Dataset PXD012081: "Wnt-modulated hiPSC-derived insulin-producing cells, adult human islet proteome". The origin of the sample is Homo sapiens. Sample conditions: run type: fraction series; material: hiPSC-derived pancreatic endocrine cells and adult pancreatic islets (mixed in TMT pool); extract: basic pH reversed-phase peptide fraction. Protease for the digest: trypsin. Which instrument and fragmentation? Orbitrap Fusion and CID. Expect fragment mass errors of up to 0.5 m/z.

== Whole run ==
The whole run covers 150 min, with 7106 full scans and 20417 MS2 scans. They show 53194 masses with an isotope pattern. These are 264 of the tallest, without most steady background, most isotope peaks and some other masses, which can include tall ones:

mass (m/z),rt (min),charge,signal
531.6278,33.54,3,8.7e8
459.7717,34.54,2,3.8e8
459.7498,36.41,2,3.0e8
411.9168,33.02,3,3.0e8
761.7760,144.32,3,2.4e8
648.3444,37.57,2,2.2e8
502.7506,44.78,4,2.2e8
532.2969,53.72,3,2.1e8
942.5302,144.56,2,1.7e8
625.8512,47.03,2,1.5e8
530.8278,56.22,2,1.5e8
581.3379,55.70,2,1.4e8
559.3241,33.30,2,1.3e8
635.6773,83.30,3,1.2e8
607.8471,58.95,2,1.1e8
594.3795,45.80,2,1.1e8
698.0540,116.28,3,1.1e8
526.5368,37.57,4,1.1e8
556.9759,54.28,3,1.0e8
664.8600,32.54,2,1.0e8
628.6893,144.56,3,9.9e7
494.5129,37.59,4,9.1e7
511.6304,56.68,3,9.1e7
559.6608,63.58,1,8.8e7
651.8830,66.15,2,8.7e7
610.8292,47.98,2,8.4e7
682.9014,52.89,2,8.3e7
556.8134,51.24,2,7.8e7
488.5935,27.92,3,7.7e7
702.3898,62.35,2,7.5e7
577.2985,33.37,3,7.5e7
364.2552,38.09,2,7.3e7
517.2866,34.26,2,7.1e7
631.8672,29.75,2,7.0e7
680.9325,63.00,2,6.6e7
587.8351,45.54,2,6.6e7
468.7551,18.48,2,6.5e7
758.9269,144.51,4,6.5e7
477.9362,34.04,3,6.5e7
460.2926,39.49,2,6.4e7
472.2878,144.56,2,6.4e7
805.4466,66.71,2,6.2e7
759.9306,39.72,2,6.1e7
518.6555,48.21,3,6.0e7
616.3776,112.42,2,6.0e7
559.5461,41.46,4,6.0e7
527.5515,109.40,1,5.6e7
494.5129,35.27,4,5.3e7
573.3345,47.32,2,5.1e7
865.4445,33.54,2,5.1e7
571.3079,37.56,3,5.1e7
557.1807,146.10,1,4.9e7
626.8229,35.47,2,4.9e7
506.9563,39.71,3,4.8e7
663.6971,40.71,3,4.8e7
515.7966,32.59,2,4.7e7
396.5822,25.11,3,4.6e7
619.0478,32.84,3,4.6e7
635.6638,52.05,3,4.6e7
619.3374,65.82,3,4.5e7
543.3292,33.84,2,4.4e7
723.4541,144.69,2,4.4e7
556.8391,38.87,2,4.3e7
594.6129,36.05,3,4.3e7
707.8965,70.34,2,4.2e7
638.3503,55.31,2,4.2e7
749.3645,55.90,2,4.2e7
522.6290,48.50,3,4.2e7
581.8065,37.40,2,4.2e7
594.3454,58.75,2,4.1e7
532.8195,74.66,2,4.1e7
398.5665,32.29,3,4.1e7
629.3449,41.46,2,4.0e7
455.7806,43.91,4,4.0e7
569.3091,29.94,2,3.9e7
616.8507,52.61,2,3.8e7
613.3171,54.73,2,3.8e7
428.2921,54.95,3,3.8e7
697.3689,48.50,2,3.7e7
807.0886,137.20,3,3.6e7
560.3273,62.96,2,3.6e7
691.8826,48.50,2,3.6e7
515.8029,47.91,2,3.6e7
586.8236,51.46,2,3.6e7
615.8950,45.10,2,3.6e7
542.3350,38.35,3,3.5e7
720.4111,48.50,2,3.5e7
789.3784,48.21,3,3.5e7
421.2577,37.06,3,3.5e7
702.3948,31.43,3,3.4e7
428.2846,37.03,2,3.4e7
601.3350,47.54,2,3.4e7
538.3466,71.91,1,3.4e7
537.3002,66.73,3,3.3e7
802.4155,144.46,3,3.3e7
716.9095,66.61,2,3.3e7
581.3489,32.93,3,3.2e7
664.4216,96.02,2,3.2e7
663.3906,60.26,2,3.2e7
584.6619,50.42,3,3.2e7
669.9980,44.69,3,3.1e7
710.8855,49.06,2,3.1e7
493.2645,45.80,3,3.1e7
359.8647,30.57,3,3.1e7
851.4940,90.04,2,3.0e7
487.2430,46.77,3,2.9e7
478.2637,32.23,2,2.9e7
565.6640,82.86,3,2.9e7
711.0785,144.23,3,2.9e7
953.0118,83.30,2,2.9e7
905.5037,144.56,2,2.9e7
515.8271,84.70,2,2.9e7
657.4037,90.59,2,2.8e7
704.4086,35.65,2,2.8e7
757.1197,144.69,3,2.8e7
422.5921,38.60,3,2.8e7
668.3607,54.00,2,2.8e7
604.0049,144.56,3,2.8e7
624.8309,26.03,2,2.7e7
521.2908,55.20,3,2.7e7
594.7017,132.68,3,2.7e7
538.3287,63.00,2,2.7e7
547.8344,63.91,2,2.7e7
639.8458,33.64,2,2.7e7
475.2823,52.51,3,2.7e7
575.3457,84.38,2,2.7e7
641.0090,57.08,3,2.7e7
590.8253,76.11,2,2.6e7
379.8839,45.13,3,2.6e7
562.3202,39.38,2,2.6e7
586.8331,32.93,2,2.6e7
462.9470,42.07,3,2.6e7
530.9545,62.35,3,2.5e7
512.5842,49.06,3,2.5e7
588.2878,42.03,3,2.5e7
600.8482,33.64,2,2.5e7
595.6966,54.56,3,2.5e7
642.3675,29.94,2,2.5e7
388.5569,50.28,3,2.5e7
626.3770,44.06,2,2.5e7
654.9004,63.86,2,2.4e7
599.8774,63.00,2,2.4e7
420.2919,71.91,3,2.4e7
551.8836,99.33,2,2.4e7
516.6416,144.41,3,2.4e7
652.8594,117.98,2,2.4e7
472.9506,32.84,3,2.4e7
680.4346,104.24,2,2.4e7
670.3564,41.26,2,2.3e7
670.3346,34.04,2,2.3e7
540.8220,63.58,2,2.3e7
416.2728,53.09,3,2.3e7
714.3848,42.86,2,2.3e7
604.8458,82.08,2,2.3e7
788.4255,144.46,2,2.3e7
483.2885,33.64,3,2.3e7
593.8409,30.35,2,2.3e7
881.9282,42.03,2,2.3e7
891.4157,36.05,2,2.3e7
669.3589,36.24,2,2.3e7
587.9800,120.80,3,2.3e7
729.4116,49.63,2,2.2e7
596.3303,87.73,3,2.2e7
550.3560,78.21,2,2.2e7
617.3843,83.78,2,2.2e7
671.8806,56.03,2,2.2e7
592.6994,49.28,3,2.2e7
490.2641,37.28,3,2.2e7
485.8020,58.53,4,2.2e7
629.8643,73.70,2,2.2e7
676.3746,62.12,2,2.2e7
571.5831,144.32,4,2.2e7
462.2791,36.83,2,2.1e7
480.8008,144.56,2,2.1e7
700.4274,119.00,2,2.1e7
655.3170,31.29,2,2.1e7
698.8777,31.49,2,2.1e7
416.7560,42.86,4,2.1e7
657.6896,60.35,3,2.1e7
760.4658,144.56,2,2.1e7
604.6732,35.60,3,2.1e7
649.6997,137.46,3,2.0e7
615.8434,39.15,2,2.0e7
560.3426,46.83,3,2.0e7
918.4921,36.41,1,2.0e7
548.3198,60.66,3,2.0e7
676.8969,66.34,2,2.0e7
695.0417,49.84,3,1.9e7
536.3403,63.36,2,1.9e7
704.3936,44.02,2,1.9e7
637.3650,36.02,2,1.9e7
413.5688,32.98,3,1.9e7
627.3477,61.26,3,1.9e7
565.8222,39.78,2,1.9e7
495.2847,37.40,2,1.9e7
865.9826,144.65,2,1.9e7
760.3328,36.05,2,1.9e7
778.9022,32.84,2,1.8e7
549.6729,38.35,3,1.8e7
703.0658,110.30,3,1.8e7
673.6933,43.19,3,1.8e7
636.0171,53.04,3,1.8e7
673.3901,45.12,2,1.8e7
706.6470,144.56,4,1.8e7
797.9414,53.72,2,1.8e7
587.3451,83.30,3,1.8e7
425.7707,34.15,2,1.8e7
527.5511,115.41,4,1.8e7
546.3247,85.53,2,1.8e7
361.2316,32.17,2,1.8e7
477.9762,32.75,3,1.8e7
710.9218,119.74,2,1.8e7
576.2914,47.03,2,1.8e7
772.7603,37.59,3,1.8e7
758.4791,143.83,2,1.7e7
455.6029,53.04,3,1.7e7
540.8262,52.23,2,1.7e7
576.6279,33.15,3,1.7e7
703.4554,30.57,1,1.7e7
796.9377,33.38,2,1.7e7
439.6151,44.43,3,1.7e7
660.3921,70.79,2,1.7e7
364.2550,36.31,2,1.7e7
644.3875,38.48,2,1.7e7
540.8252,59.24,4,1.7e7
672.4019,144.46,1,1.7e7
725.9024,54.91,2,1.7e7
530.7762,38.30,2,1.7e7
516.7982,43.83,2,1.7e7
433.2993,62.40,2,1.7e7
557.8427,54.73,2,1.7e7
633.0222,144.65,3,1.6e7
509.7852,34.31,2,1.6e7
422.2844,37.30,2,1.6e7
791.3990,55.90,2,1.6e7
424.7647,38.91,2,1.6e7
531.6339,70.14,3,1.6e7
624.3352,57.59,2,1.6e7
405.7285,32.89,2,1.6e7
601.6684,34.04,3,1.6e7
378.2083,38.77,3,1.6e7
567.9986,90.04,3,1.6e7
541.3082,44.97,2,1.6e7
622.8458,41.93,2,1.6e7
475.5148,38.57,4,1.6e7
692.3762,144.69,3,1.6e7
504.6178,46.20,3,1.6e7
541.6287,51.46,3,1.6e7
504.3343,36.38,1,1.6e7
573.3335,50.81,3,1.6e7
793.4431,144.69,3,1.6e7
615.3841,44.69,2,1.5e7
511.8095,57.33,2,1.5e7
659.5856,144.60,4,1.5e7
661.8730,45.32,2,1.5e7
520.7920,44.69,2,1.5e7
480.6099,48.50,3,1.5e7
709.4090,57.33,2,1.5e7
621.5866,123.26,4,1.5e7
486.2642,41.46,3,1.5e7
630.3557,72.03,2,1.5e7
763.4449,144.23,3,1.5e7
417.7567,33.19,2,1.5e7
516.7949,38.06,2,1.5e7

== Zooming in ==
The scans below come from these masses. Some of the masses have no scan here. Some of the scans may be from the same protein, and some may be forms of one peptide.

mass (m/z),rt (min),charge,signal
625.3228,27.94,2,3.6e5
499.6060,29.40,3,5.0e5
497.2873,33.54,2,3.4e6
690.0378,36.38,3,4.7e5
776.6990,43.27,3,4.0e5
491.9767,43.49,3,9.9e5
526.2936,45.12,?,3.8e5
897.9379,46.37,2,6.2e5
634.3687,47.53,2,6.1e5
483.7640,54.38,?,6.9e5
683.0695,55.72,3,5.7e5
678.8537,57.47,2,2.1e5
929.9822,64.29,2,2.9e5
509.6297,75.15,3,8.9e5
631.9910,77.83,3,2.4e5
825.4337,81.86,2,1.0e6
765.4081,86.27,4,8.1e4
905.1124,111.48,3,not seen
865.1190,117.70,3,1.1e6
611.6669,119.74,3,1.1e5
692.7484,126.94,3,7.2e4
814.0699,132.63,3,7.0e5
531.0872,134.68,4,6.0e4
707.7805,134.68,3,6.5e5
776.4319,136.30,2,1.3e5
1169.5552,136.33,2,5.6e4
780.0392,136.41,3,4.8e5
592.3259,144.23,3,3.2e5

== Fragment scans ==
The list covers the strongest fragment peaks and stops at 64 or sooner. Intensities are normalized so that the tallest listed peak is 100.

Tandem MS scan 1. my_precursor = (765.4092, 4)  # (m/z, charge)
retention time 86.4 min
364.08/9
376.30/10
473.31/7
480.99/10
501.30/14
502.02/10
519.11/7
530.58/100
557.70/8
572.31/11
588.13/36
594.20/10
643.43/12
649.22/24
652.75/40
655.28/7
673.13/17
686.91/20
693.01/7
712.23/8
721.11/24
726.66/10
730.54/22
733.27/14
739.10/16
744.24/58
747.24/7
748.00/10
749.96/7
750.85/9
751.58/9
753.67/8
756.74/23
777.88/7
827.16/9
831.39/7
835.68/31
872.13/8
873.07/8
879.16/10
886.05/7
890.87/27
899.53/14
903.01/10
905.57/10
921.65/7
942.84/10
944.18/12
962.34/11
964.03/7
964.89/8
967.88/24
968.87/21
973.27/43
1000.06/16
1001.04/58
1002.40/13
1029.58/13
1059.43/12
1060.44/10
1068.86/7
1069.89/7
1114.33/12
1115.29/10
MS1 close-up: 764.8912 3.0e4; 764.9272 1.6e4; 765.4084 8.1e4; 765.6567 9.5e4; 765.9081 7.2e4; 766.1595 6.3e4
Best candidate: (+229.16)-DQVTAQEIFQDNHEDGPTAK(+229.16)K(+229.16) (confidence 99%)
Labelled peaks: 530.58 -> y6 2+ | 588.13 -> y7 2+ | 652.75 -> y8 2+ | 655.28 -> b4-H2O | 673.13 -> b4 | 733.27 -> y2 | 744.24 -> b5 | 777.88 -> y10 2+ | 835.68 -> y11 2+ | 872.13 -> b6 | 905.57 -> y20 3+ or y4 | 942.84 -> b14 2+ | 973.27 -> y13 2+ | 1002.40 -> y5 | 1029.58 -> y14 2+ | 1059.43 -> y6 | 1114.33 -> b8 | 1115.29 -> b8 isotope

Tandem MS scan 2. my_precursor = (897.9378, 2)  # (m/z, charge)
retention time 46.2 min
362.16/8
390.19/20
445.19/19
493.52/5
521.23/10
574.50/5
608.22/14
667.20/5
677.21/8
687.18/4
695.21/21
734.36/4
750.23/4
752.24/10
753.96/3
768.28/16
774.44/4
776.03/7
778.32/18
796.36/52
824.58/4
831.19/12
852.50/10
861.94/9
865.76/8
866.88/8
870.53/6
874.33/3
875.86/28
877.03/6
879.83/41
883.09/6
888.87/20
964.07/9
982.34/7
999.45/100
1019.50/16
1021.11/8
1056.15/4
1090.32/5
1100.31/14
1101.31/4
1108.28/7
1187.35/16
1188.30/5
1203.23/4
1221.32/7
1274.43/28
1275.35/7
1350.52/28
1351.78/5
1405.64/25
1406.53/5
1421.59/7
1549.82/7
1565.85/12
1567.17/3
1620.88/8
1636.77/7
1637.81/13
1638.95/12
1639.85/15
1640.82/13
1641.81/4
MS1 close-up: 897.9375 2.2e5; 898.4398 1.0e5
Best candidate: (+229.16)-C(+57.02)MSSTPAGSIEAQAR (confidence 99%)
Labelled peaks: 362.16 -> a1 | 390.19 -> b1 | 445.19 -> y4 | 521.23 -> b2 | 608.22 -> b3 | 667.20 -> a4 | 677.21 -> b4-H2O | 687.18 -> y6 | 695.21 -> b4 | 768.28 -> a5 | 774.44 -> y7 | 778.32 -> b5-H2O | 796.36 -> b5 | 831.19 -> y8 | 888.87 -> p-H2O 2+ | 982.34 -> y10-NH3 | 999.45 -> y10 | 1090.32 -> b9-H2O | 1100.31 -> y11 | 1101.31 -> y11 isotope | 1108.28 -> b9 | 1187.35 -> y12 | 1188.30 -> y12 isotope | 1221.32 -> b10 | 1274.43 -> y13 | 1275.35 -> y13 isotope | 1350.52 -> b11 | 1405.64 -> y14 | 1406.53 -> y14 isotope | 1421.59 -> b12 | 1549.82 -> b13 | 1620.88 -> b14

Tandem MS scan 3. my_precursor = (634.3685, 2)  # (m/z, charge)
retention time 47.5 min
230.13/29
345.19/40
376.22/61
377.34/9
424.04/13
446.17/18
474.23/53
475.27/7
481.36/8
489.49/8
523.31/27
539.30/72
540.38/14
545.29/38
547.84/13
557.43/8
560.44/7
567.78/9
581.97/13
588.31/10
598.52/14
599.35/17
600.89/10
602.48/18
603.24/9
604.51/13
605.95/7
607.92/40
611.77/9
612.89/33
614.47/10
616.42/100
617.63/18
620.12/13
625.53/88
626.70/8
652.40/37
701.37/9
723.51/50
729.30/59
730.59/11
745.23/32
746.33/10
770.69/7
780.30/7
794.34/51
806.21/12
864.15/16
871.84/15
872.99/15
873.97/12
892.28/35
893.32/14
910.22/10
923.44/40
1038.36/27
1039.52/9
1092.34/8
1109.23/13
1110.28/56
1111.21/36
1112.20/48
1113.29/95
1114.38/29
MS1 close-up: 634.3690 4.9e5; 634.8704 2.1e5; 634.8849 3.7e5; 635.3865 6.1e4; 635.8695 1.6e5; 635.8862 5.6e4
Best candidate: (+229.16)-DEAALYK(+229.16) (confidence 99%)
Labelled peaks: 345.19 -> b1 | 376.22 -> y1 | 377.34 -> y1 isotope | 446.17 -> a2 | 474.23 -> b2 | 475.27 -> b2 isotope | 539.30 -> y2 | 540.38 -> y2 isotope | 545.29 -> b3 | 616.42 -> b4 | 625.53 -> p-H2O 2+ | 652.40 -> y3 | 723.51 -> y4 | 729.30 -> b5 | 794.34 -> y5 | 892.28 -> b6 | 893.32 -> b6 isotope | 923.44 -> y6

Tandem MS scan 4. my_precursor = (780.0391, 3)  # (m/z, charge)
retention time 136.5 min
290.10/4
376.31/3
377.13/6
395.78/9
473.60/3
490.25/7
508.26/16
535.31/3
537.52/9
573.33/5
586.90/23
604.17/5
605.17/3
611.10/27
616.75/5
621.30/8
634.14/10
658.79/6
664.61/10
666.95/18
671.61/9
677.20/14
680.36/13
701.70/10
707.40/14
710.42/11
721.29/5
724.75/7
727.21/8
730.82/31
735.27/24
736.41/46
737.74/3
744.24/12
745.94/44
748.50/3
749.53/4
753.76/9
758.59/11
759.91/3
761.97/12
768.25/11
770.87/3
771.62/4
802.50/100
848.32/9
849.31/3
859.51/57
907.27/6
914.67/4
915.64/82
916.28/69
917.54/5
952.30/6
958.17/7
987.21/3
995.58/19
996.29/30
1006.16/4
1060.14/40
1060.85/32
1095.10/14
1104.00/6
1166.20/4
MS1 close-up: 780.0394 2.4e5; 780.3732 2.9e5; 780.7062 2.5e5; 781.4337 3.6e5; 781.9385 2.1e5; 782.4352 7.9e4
Best candidate: (+229.16)-GEMSRPGEVC(+57.02)SALNLC(+57.02)ESL (confidence 99%)
Labelled peaks: 395.78 -> b5 2+ | 490.25 -> y4-H2O | 508.26 -> y4 | 537.52 -> b8 2+ | 586.90 -> b9 2+ | 621.30 -> y5 | 634.14 -> b4 | 666.95 -> b10 2+ | 710.42 -> b11 2+ | 735.27 -> y6 | 745.94 -> b12 2+ | 802.50 -> b13 2+ | 848.32 -> y7 | 849.31 -> y7 isotope | 859.51 -> b14 2+ | 915.64 -> b15 2+ | 996.29 -> b16 2+ | 1060.85 -> b17 2+ | 1095.10 -> b18-H2O 2+ | 1104.00 -> b18 2+

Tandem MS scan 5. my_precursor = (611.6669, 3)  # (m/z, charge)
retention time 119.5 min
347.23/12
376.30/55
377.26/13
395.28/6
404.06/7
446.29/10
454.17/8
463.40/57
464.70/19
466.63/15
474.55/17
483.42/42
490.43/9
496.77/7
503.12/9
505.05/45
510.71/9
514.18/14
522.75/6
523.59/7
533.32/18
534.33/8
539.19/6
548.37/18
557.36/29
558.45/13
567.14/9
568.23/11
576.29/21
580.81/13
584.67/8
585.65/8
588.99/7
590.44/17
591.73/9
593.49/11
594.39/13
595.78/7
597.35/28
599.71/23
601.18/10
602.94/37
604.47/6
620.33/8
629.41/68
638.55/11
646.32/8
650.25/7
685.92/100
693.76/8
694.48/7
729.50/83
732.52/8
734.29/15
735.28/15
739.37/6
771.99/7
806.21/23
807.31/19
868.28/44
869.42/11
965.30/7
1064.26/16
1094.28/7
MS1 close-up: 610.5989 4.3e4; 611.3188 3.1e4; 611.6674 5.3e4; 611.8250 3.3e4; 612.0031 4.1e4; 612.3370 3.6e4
Best candidate: (+229.16)-SGVYTMPEYLSK(+229.16) (confidence 99%)
Labelled peaks: 376.30 -> y1 | 377.26 -> y1 isotope | 446.29 -> y2-NH3 | 463.40 -> y2 | 483.42 -> y6 2+ or b7 2+ | 576.29 -> y3 | 599.71 -> y8 2+ | 620.33 -> b9-H2O 2+ | 629.41 -> b9 2+ | 685.92 -> b10 2+ | 729.50 -> b11 2+ | 739.37 -> y4 | 868.28 -> y5 or b6 | 1094.28 -> b8

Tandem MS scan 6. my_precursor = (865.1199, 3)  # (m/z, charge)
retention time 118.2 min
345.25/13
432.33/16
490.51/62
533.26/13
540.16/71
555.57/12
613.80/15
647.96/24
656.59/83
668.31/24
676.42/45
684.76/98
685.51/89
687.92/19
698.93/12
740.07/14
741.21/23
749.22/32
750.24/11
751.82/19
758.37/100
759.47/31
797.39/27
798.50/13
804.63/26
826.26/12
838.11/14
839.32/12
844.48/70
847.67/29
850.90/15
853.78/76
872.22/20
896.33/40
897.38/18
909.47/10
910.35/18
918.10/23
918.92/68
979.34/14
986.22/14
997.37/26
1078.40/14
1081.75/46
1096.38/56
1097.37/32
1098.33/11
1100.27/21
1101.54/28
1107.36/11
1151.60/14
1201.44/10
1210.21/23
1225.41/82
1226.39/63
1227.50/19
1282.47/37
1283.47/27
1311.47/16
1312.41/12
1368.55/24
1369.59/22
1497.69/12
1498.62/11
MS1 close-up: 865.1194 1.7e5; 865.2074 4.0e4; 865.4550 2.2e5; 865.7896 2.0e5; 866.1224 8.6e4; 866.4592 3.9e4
Best candidate: (+229.16)-VPEIEVTVEGPNNNNPQTSAVR (confidence 99%)
Labelled peaks: 345.25 -> y3 | 533.26 -> y5 | 656.59 -> y12 2+ | 668.31 -> b4 | 684.76 -> y13 2+ | 741.21 -> y7-NH3 | 749.22 -> y14 2+ | 758.37 -> y7 | 759.47 -> y7 isotope | 797.39 -> b5 | 798.50 -> b5 isotope | 804.63 -> b13 2+ | 872.22 -> y8 | 896.33 -> b6 | 897.38 -> b6 isotope | 909.47 -> b15-H2O 2+ | 918.92 -> b15 2+ | 979.34 -> b7-H2O | 986.22 -> y9 | 997.37 -> b7 | 1078.40 -> b8-H2O | 1081.75 -> b18 2+ | 1096.38 -> b8 | 1097.37 -> b8 isotope | 1100.27 -> y10 | 1151.60 -> b20-H2O 2+ | 1210.21 -> b21 2+ | 1225.41 -> b9 | 1226.39 -> b9 isotope | 1282.47 -> b10 | 1283.47 -> b10 isotope | 1311.47 -> y12 | 1312.41 -> y12 isotope | 1368.55 -> y13 | 1369.59 -> y13 isotope | 1497.69 -> y14 | 1498.62 -> y14 isotope

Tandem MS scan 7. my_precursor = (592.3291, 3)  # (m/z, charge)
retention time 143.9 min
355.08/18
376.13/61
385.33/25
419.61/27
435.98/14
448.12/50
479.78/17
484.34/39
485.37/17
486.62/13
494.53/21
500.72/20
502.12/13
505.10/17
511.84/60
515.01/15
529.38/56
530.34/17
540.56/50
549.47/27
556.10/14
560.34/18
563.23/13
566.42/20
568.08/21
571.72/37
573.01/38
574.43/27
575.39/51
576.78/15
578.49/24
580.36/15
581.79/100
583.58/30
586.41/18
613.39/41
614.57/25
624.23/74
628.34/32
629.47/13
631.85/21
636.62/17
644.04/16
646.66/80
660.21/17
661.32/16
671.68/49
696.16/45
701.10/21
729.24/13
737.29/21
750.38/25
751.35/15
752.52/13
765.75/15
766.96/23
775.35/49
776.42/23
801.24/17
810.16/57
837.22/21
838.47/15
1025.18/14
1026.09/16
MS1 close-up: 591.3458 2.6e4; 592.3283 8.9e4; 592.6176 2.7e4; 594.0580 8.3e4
Best candidate: (+229.16)-LADVFYSHEVPLR (confidence 99%)
Labelled peaks: 376.13 -> y6 2+ | 385.33 -> y3 | 419.61 -> y7 2+ | 484.34 -> y4 | 485.37 -> y4 isotope | 500.72 -> y8 2+ | 529.38 -> b3 | 530.34 -> b3 isotope | 574.43 -> y9 2+ | 581.79 -> b8 2+ | 586.41 -> p-H2O 3+ | 613.39 -> y5 | 624.23 -> y10 2+ | 628.34 -> b4 | 629.47 -> b4 isotope | 646.66 -> b9 2+ | 696.16 -> b10 2+ | 750.38 -> y6 | 751.35 -> y6 isotope | 775.35 -> b5 | 776.42 -> b5 isotope | 801.24 -> b12 2+

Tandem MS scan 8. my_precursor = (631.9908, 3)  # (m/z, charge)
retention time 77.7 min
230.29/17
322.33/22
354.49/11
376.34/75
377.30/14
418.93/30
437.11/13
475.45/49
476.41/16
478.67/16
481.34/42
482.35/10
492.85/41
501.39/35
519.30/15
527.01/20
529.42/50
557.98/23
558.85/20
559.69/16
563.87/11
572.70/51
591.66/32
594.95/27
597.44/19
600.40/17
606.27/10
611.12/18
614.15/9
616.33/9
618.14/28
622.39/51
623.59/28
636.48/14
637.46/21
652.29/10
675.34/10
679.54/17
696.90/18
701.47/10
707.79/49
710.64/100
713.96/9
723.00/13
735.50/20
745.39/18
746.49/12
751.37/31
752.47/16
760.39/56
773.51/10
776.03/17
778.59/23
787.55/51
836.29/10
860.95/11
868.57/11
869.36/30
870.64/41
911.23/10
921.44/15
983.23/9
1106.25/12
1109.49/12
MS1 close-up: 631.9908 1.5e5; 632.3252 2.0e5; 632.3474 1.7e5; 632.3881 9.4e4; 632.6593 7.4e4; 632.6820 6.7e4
Best candidate: (+229.16)-NHPEEFC(+57.02)EFVK(+229.16) (confidence 99%)
Labelled peaks: 354.49 -> b4 2+ | 376.34 -> y1 | 377.30 -> y1 isotope | 418.93 -> b5 2+ | 475.45 -> y2 | 476.41 -> y2 isotope | 481.34 -> b2 | 482.35 -> b2 isotope | 572.70 -> b7 2+ | 622.39 -> y3 | 701.47 -> b9-H2O 2+ | 707.79 -> y9 2+ | 710.64 -> b9 2+ | 751.37 -> y4 | 752.47 -> y4 isotope | 776.03 -> y10 2+ | 836.29 -> b5

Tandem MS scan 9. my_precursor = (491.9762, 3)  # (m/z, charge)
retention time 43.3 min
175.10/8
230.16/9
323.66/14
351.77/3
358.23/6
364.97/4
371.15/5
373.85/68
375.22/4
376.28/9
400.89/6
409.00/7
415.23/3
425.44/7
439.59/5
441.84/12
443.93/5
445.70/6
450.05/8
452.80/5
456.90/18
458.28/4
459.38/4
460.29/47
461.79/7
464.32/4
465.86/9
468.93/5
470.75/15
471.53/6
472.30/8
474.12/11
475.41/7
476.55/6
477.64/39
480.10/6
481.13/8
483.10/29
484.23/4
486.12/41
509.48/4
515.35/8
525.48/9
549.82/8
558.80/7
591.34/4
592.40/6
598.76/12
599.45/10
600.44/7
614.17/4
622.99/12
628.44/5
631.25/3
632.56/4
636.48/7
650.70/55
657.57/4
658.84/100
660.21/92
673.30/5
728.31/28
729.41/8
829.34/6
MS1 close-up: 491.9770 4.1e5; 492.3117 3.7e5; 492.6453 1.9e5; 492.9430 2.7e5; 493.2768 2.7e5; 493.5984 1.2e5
Best candidate: (+229.16)-QQLETLK(+229.16)R (confidence 98%)
Labelled peaks: 175.10 -> y1 | 358.23 -> b1 | 373.85 -> y4 2+ | 458.28 -> a2 | 515.35 -> y2-NH3 | 558.80 -> y7 2+ | 599.45 -> b3 | 650.70 -> b7 2+ | 728.31 -> b4 | 729.41 -> b4 isotope | 829.34 -> b5

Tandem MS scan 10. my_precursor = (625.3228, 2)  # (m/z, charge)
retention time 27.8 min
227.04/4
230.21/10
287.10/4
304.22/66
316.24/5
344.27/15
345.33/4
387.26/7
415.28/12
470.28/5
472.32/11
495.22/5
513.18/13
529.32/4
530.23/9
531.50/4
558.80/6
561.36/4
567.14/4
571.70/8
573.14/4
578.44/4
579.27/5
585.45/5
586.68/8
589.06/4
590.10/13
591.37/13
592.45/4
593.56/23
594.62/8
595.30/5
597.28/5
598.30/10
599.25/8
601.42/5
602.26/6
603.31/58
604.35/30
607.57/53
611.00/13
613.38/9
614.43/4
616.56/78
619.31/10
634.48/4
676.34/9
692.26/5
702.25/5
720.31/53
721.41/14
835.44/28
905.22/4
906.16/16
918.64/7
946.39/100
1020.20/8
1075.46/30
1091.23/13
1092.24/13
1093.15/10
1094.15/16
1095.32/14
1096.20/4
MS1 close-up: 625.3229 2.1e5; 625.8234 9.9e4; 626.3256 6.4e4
Best candidate: (+229.16)-NAGFTPQ(+0.98)ER (confidence 98%)
Labelled peaks: 287.10 -> y2-NH3 | 304.22 -> y2 | 344.27 -> b1 | 387.26 -> a2 | 415.28 -> b2 | 472.32 -> b3 | 513.18 -> y4-NH3 | 530.23 -> y4 | 591.37 -> a4 | 601.42 -> b4-H2O | 602.26 -> b4-NH3 | 613.38 -> y5-H2O | 614.43 -> y5-H2O isotope | 616.56 -> p-H2O 2+ | 619.31 -> b4 | 720.31 -> b5 | 721.41 -> b5 isotope | 835.44 -> y7 | 946.39 -> b7 | 1075.46 -> b8

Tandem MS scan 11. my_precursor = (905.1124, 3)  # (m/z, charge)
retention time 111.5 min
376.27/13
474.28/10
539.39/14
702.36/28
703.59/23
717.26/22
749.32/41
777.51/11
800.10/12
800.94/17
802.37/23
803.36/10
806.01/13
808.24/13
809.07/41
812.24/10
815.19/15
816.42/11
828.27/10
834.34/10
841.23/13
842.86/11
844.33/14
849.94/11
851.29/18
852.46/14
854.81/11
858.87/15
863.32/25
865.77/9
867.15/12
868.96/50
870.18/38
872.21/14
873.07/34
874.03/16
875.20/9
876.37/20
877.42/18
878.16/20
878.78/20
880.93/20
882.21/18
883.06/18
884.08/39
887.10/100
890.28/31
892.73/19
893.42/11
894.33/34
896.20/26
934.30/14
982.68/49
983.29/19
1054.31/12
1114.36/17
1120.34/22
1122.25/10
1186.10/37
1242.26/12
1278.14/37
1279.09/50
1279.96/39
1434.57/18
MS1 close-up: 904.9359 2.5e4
Best candidate: (+229.16)-LMC(+57.02)DNAMTYNRPDTVYYK(+229.16) (confidence 99%)
Labelled peaks: 376.27 -> y1 | 474.28 -> b2 | 539.39 -> y2 | 702.36 -> y3 | 749.32 -> b4 | 863.32 -> b5 | 890.28 -> y12 2+ | 934.30 -> b6 | 982.68 -> y14 2+ | 1186.10 -> y17 2+

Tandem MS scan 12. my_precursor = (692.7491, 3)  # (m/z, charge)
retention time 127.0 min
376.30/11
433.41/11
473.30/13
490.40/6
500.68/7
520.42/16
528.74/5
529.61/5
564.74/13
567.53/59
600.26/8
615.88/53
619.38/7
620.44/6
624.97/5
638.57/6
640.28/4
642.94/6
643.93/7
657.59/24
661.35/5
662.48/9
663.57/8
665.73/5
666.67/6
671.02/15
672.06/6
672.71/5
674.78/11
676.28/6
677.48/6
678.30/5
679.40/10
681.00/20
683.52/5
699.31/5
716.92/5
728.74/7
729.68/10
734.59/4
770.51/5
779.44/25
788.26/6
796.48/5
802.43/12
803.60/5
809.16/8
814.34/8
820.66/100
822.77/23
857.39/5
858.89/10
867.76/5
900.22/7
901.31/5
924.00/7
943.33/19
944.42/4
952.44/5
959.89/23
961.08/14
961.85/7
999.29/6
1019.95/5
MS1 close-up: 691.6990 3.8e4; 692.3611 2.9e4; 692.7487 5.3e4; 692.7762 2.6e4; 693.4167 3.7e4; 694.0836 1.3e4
Best candidate: (+229.16)-IQIDEDGK(+229.16)VFPK(+229.16) (confidence 99%)
Labelled peaks: 376.30 -> y1 | 473.30 -> y2 | 567.53 -> y6 2+ | 615.88 -> y7-H2O 2+ | 624.97 -> y7 2+ | 679.40 -> b8 2+ | 699.31 -> b4 | 802.43 -> b10 2+ | 943.33 -> b6 | 944.42 -> b6 isotope

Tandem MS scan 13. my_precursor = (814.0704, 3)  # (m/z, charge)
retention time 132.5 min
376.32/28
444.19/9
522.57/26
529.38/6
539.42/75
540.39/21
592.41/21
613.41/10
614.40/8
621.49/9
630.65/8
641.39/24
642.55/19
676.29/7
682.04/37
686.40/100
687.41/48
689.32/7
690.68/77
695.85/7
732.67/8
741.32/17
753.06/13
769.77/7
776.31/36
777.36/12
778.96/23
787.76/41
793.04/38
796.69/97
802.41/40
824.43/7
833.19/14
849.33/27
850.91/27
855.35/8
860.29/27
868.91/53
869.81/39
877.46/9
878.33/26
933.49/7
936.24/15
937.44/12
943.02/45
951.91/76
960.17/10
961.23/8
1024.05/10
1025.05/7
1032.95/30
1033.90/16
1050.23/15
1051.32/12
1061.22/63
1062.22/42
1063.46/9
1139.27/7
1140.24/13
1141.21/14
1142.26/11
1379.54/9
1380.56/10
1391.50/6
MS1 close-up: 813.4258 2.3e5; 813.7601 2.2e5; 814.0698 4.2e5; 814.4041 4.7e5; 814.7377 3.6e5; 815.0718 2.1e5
Best candidate: (+229.16)-GLEC(+57.02)SPSTPTMNSYFYK(+229.16) (confidence 99%)
Labelled peaks: 376.32 -> y1 | 529.38 -> b3 | 539.42 -> y2 | 540.39 -> y2 isotope | 621.49 -> b10-H2O 2+ | 630.65 -> b10 2+ | 686.40 -> y3 | 687.41 -> y3 isotope | 689.32 -> b4 | 690.68 -> y9 2+ | 695.85 -> b11 2+ | 741.32 -> y10 2+ | 753.06 -> b12 2+ | 776.31 -> b5 | 777.36 -> b5 isotope | 796.69 -> b13 2+ | 833.19 -> y12 2+ | 849.33 -> y4 | 855.35 -> b6-H2O | 868.91 -> b14-H2O 2+ | 878.33 -> b14 2+ | 936.24 -> y5 | 937.44 -> y5 isotope | 951.91 -> b15 2+ | 1024.05 -> b16-H2O 2+ | 1032.95 -> b16 2+ | 1379.54 -> y9

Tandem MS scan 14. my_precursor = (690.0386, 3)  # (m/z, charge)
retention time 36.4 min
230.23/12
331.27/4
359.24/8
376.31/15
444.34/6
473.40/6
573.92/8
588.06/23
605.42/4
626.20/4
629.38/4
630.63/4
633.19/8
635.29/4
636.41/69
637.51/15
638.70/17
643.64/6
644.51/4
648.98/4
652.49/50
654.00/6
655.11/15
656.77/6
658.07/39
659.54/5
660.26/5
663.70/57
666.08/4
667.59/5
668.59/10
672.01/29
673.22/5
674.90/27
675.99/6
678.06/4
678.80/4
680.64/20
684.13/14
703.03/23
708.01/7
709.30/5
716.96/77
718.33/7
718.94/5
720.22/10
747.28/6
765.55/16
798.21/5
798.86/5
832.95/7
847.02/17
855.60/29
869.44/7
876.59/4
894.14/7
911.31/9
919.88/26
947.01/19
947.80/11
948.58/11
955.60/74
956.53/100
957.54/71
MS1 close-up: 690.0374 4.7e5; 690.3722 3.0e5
Best candidate: (+229.16)-ENC(+57.02)SPK(+229.16)EEPYK(+229.16) (confidence 99%)
Labelled peaks: 331.27 -> a1 | 359.24 -> b1 | 376.31 -> y1 | 473.40 -> b2 | 588.06 -> b6 2+ | 633.19 -> b3 | 636.41 -> y3 | 637.51 -> y3 isotope | 652.49 -> b7 2+ | 674.90 -> y7 2+ | 684.13 -> p-H2O 3+ | 716.96 -> b8 2+ | 720.22 -> b4 | 765.55 -> y4 or b9 2+ | 855.60 -> y10 2+

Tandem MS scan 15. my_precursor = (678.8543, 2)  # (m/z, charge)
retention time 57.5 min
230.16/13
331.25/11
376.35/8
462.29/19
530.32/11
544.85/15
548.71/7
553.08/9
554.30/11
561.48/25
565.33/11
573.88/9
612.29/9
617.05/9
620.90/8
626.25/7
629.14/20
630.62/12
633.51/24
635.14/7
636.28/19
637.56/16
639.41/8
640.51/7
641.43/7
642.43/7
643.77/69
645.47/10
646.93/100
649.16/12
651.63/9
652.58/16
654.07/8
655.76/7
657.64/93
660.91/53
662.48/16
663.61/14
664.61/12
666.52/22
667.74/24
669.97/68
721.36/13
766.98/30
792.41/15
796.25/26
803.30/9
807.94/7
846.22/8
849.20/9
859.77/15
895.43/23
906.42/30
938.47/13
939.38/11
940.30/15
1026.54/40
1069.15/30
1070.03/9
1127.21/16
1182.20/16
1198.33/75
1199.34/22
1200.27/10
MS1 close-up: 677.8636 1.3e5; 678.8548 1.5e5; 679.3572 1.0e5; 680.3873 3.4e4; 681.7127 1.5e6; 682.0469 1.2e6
Best candidate: (+229.16)-TMVC(+57.02)AGGYIR (confidence 99%)
Labelled peaks: 331.25 -> b1 | 462.29 -> b2 | 561.48 -> b3 | 565.33 -> y5 | 636.28 -> y6 | 669.97 -> p-H2O 2+ | 721.36 -> b4 | 792.41 -> b5 | 796.25 -> y7 | 849.20 -> b6 | 895.43 -> y8 | 906.42 -> b7 | 1026.54 -> y9

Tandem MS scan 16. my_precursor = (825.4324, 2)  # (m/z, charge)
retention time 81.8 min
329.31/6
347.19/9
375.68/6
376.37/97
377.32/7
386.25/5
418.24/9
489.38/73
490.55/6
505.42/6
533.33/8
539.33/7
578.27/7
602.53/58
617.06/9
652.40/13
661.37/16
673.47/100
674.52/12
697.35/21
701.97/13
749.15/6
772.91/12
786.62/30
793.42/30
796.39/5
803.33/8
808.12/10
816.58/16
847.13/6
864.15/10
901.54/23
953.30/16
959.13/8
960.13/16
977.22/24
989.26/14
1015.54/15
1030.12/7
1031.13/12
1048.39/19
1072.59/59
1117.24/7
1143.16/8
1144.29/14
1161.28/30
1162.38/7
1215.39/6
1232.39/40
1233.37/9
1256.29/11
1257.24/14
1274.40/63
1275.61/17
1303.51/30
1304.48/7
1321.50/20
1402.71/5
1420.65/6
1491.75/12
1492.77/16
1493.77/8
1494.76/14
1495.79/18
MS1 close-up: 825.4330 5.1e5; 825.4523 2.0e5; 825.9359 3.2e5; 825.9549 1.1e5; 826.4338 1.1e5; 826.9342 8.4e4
Best candidate: SC(+57.02)VAC(+57.02)GNDIALIK(+229.16) (confidence 99%)
Labelled peaks: 329.31 -> b3-H2O | 347.19 -> b3 | 376.37 -> y1 | 377.32 -> y1 isotope | 418.24 -> b4 | 489.38 -> y2 | 490.55 -> y2 isotope | 578.27 -> b5 | 602.53 -> y3 | 617.06 -> y9 2+ or b6-H2O | 652.40 -> y10 2+ | 673.47 -> y4 | 674.52 -> y4 isotope | 701.97 -> y11 2+ | 749.15 -> b7 | 786.62 -> y5 | 816.58 -> p-H2O 2+ | 847.13 -> b8-NH3 | 864.15 -> b8 | 901.54 -> y6 | 959.13 -> b9-H2O | 977.22 -> b9 | 1015.54 -> y7 | 1048.39 -> b10 | 1072.59 -> y8 | 1144.29 -> b11-NH3 | 1161.28 -> b11 | 1162.38 -> b11 isotope | 1232.39 -> y9 | 1233.37 -> y9 isotope | 1274.40 -> b12 | 1303.51 -> y10 | 1304.48 -> y10 isotope | 1402.71 -> y11

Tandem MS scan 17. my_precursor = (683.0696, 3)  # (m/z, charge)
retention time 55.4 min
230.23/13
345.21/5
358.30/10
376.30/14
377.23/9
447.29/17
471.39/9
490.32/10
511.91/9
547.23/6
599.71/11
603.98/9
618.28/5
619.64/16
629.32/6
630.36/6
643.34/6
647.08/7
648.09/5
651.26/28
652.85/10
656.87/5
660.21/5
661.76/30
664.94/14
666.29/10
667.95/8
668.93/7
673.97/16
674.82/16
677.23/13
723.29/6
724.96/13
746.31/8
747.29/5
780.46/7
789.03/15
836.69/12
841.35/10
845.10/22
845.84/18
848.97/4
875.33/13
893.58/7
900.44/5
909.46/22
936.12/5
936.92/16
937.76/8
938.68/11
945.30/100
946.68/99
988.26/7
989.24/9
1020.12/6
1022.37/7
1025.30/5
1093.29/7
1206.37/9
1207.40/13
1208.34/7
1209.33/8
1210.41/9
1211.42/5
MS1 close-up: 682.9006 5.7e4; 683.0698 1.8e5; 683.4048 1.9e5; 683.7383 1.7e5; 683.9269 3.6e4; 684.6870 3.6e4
Best candidate: (+229.16)-QLQNQLAEC(+57.02)K(+229.16)K(+229.16) (confidence 99%)
Labelled peaks: 358.30 -> b1 | 376.30 -> y1 | 447.29 -> y3 2+ | 471.39 -> b2 | 511.91 -> y4 2+ | 603.98 -> y6 2+ | 667.95 -> y7 2+ | 677.23 -> p-H2O 3+ | 724.96 -> y8 2+ | 789.03 -> y9 2+ | 836.69 -> b10 2+ or y10-H2O 2+ | 841.35 -> b5 | 845.84 -> y10 2+ | 893.58 -> y3

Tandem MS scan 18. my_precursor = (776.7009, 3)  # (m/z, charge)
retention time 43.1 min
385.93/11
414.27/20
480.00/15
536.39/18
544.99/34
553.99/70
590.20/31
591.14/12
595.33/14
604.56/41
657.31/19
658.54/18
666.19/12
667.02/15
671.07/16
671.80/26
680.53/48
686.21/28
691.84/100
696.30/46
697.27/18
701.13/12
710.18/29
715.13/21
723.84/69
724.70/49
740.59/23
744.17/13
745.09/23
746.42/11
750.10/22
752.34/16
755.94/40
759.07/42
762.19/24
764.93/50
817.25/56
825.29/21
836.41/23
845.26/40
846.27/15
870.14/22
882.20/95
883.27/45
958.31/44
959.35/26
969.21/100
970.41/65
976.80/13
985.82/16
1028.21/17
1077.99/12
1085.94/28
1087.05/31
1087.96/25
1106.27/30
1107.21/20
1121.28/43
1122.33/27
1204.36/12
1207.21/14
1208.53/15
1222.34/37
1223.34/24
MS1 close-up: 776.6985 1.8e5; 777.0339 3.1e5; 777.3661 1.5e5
Best candidate: (+229.16)-EAC(+57.02)PTGLYTHSGEC(+57.02)C(+57.02)K(+229.16) (confidence 99%)
Labelled peaks: 590.20 -> b3 | 591.14 -> b3 isotope | 604.56 -> y8 2+ | 680.53 -> b10 2+ | 696.30 -> y3 | 697.27 -> y3 isotope | 723.84 -> b11 2+ | 752.34 -> b12 2+ | 817.25 -> b13 2+ or a6 | 825.29 -> y4 | 845.26 -> b6 | 846.27 -> b6 isotope | 882.20 -> y5 | 883.27 -> y5 isotope | 958.31 -> b7 | 959.35 -> b7 isotope | 969.21 -> y6 | 1106.27 -> y7 | 1107.21 -> y7 isotope | 1121.28 -> b8 | 1122.33 -> b8 isotope | 1204.36 -> b9-H2O | 1207.21 -> y8 | 1222.34 -> b9 | 1223.34 -> b9 isotope

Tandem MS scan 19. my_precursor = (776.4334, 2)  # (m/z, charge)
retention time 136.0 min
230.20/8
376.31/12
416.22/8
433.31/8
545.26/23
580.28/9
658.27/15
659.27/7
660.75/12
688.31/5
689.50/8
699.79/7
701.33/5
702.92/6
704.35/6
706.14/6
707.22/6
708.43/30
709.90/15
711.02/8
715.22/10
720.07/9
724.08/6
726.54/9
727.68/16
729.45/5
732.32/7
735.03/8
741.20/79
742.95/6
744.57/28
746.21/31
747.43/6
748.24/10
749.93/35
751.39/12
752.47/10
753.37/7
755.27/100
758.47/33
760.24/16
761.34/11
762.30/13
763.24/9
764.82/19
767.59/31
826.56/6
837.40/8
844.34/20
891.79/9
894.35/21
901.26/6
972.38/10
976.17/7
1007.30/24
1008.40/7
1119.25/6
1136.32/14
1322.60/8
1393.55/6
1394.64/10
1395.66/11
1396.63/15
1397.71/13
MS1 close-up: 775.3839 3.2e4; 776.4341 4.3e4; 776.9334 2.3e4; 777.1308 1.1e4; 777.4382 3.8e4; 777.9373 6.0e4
Best candidate: (+229.16)-WELGEGAFGK(+229.16) (confidence 99%)
Labelled peaks: 376.31 -> y1 | 433.31 -> y2 | 545.26 -> b2 | 580.28 -> y3 | 658.27 -> b3 | 659.27 -> b3 isotope | 708.43 -> y5 | 715.22 -> b4 | 767.59 -> p-H2O 2+ | 837.40 -> y6 | 844.34 -> b5 | 894.35 -> y7 | 901.26 -> b6 | 972.38 -> b7 | 1007.30 -> y8 | 1008.40 -> y8 isotope | 1136.32 -> y9

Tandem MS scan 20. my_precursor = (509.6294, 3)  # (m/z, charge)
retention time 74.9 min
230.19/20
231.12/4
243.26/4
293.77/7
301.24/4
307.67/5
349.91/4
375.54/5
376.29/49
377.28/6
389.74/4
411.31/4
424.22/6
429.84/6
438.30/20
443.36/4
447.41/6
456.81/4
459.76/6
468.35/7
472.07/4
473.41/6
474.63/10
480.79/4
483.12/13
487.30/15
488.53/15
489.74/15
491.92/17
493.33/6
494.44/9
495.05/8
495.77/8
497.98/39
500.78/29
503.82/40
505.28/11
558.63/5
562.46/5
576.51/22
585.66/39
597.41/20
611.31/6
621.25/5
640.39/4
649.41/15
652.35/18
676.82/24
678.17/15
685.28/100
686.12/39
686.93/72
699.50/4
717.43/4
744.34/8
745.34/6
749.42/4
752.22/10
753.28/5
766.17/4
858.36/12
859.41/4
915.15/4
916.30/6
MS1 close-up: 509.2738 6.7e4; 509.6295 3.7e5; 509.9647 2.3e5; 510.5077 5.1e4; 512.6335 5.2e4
Best candidate: (+229.16)-VREFNFEK(+229.16) (confidence 99%)
Labelled peaks: 301.24 -> a1 | 376.29 -> y1 | 377.28 -> y1 isotope | 438.30 -> b5 2+ | 487.30 -> y2-H2O | 503.82 -> p-H2O 3+ | 505.28 -> y2 | 576.51 -> b7 2+ | 597.41 -> b3-NH3 | 652.35 -> y3

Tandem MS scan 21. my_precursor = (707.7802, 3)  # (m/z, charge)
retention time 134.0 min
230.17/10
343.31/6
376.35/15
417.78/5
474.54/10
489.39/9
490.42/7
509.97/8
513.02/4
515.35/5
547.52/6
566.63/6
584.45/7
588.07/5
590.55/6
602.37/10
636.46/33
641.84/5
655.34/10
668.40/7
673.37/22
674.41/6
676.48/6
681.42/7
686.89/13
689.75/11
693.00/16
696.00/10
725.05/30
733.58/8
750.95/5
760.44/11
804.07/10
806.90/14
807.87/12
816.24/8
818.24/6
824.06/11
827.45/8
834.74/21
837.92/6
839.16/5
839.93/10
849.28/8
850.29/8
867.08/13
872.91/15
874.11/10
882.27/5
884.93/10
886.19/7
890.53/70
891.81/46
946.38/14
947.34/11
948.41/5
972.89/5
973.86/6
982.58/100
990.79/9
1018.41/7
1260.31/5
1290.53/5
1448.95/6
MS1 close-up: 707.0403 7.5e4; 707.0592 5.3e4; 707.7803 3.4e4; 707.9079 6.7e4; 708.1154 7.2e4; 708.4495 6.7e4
Best candidate: (+229.16)-LTASAPGYLAITK(+229.16)K(+229.16) (confidence 99%)
Labelled peaks: 343.31 -> b1 | 376.35 -> y1 | 417.78 -> y3 2+ | 474.54 -> y4 2+ | 509.97 -> y5 2+ | 515.35 -> b3 | 566.63 -> y6 2+ | 584.45 -> b4-H2O | 602.37 -> b4 | 655.34 -> b5-H2O | 673.37 -> b5 | 674.41 -> b5 isotope | 676.48 -> y8 2+ | 725.05 -> y9 2+ | 733.58 -> y2 | 760.44 -> y10 2+ | 804.07 -> y11 2+ | 827.45 -> b7 | 834.74 -> y3 | 839.93 -> y12 2+ | 890.53 -> y13 2+ | 990.79 -> b8 | 1448.95 -> y9

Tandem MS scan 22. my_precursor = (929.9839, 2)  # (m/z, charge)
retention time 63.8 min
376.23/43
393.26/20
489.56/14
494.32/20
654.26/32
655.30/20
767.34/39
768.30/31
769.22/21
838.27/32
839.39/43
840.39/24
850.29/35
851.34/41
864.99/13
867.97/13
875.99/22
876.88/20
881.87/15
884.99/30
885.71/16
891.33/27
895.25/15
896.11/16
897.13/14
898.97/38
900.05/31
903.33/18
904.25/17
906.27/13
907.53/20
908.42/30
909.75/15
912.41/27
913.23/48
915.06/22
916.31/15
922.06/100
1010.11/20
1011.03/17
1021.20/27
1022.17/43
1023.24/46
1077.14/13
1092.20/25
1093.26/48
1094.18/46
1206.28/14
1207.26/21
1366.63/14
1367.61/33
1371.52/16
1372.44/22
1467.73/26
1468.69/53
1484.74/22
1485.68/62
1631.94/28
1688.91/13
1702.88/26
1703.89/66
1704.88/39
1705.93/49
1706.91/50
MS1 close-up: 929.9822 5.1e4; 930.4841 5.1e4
Best candidate: (+229.16)-YTC(+57.02)IAGNSC(+57.02)NIK(+229.16) (confidence 90%)
Labelled peaks: 376.23 -> y1 | 393.26 -> b1 | 494.32 -> b2 | 654.26 -> b3 | 767.34 -> b4 | 838.27 -> b5 | 850.29 -> y5

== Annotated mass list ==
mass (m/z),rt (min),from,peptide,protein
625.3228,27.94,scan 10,(+229.16)-NAGFTPQ(+0.98)ER,APEX1
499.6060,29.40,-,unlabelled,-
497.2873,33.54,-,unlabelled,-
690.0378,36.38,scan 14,(+229.16)-ENC(+57.02)SPK(+229.16)EEPYK(+229.16),SLC5A3
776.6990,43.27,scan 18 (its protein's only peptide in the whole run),(+229.16)-EAC(+57.02)PTGLYTHSGEC(+57.02)C(+57.02)K(+229.16),NGFR (rests on one peptide)
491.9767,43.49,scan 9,(+229.16)-QQLETLK(+229.16)R,POLR3C
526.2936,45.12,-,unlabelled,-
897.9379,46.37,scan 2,(+229.16)-C(+57.02)MSSTPAGSIEAQAR,PTK7
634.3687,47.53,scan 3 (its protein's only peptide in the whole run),(+229.16)-DEAALYK(+229.16),SALL4 (rests on one peptide)
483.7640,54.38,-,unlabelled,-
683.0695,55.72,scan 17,(+229.16)-QLQNQLAEC(+57.02)K(+229.16)K(+229.16),RAI14
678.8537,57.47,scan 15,(+229.16)-TMVC(+57.02)AGGYIR,CELA3A
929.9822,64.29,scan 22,(+229.16)-YTC(+57.02)IAGNSC(+57.02)NIK(+229.16),PTK7
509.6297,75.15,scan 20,(+229.16)-VREFNFEK(+229.16),GTF2I
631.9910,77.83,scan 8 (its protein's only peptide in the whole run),(+229.16)-NHPEEFC(+57.02)EFVK(+229.16),ZBED1 (rests on one peptide)
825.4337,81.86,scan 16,SC(+57.02)VAC(+57.02)GNDIALIK(+229.16),CELA3A (or a close relative)
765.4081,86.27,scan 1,(+229.16)-DQVTAQEIFQDNHEDGPTAK(+229.16)K(+229.16),XRCC5
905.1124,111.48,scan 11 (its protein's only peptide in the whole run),(+229.16)-LMC(+57.02)DNAMTYNRPDTVYYK(+229.16),BRD9 (rests on one peptide)
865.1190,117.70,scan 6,(+229.16)-VPEIEVTVEGPNNNNPQTSAVR,GTF2I
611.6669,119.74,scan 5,(+229.16)-SGVYTMPEYLSK(+229.16),SLC5A3
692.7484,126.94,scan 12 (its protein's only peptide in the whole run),(+229.16)-IQIDEDGK(+229.16)VFPK(+229.16),CENPP (rests on one peptide)
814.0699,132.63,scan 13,(+229.16)-GLEC(+57.02)SPSTPTMNSYFYK(+229.16),VAC14
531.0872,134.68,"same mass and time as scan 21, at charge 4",(+229.16)-LTASAPGYLAITK(+229.16)K(+229.16),CPE
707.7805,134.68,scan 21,(+229.16)-LTASAPGYLAITK(+229.16)K(+229.16),CPE
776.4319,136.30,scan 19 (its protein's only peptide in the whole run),(+229.16)-WELGEGAFGK(+229.16),NTRK1 (rests on one peptide)
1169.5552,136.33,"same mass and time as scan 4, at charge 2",(+229.16)-GEMSRPGEVC(+57.02)SALNLC(+57.02)ESL,PSAP
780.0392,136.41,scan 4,(+229.16)-GEMSRPGEVC(+57.02)SALNLC(+57.02)ESL,PSAP
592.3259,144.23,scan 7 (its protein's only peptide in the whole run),(+229.16)-LADVFYSHEVPLR,UGGT2 (rests on one peptide)

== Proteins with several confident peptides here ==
- Scans 2 and 22: 2 peptides of Inactive tyrosine-protein kinase 7 (PTK7, Q13308). These scans cover residues 481-495 and 662-673 of its 1070 residues.
- Scans 5 and 14: 2 peptides of Sodium/myo-inositol cotransporter (SLC5A3, P53794). These scans cover residues 104-115 and 556-566 of its 718 residues.
- Scans 6 and 20: 2 peptides of General transcription factor II-I (GTF2I, P78347). These scans cover residues 346-353 and 681-702 of its 998 residues.
- Scans 15 and 16: 2 peptides of Chymotrypsin-like elastase family member 3A (CELA3A, P09093). These scans cover residues 116-128 and 201-210 of its 270 residues. 1 of the peptides could also come from a close relative.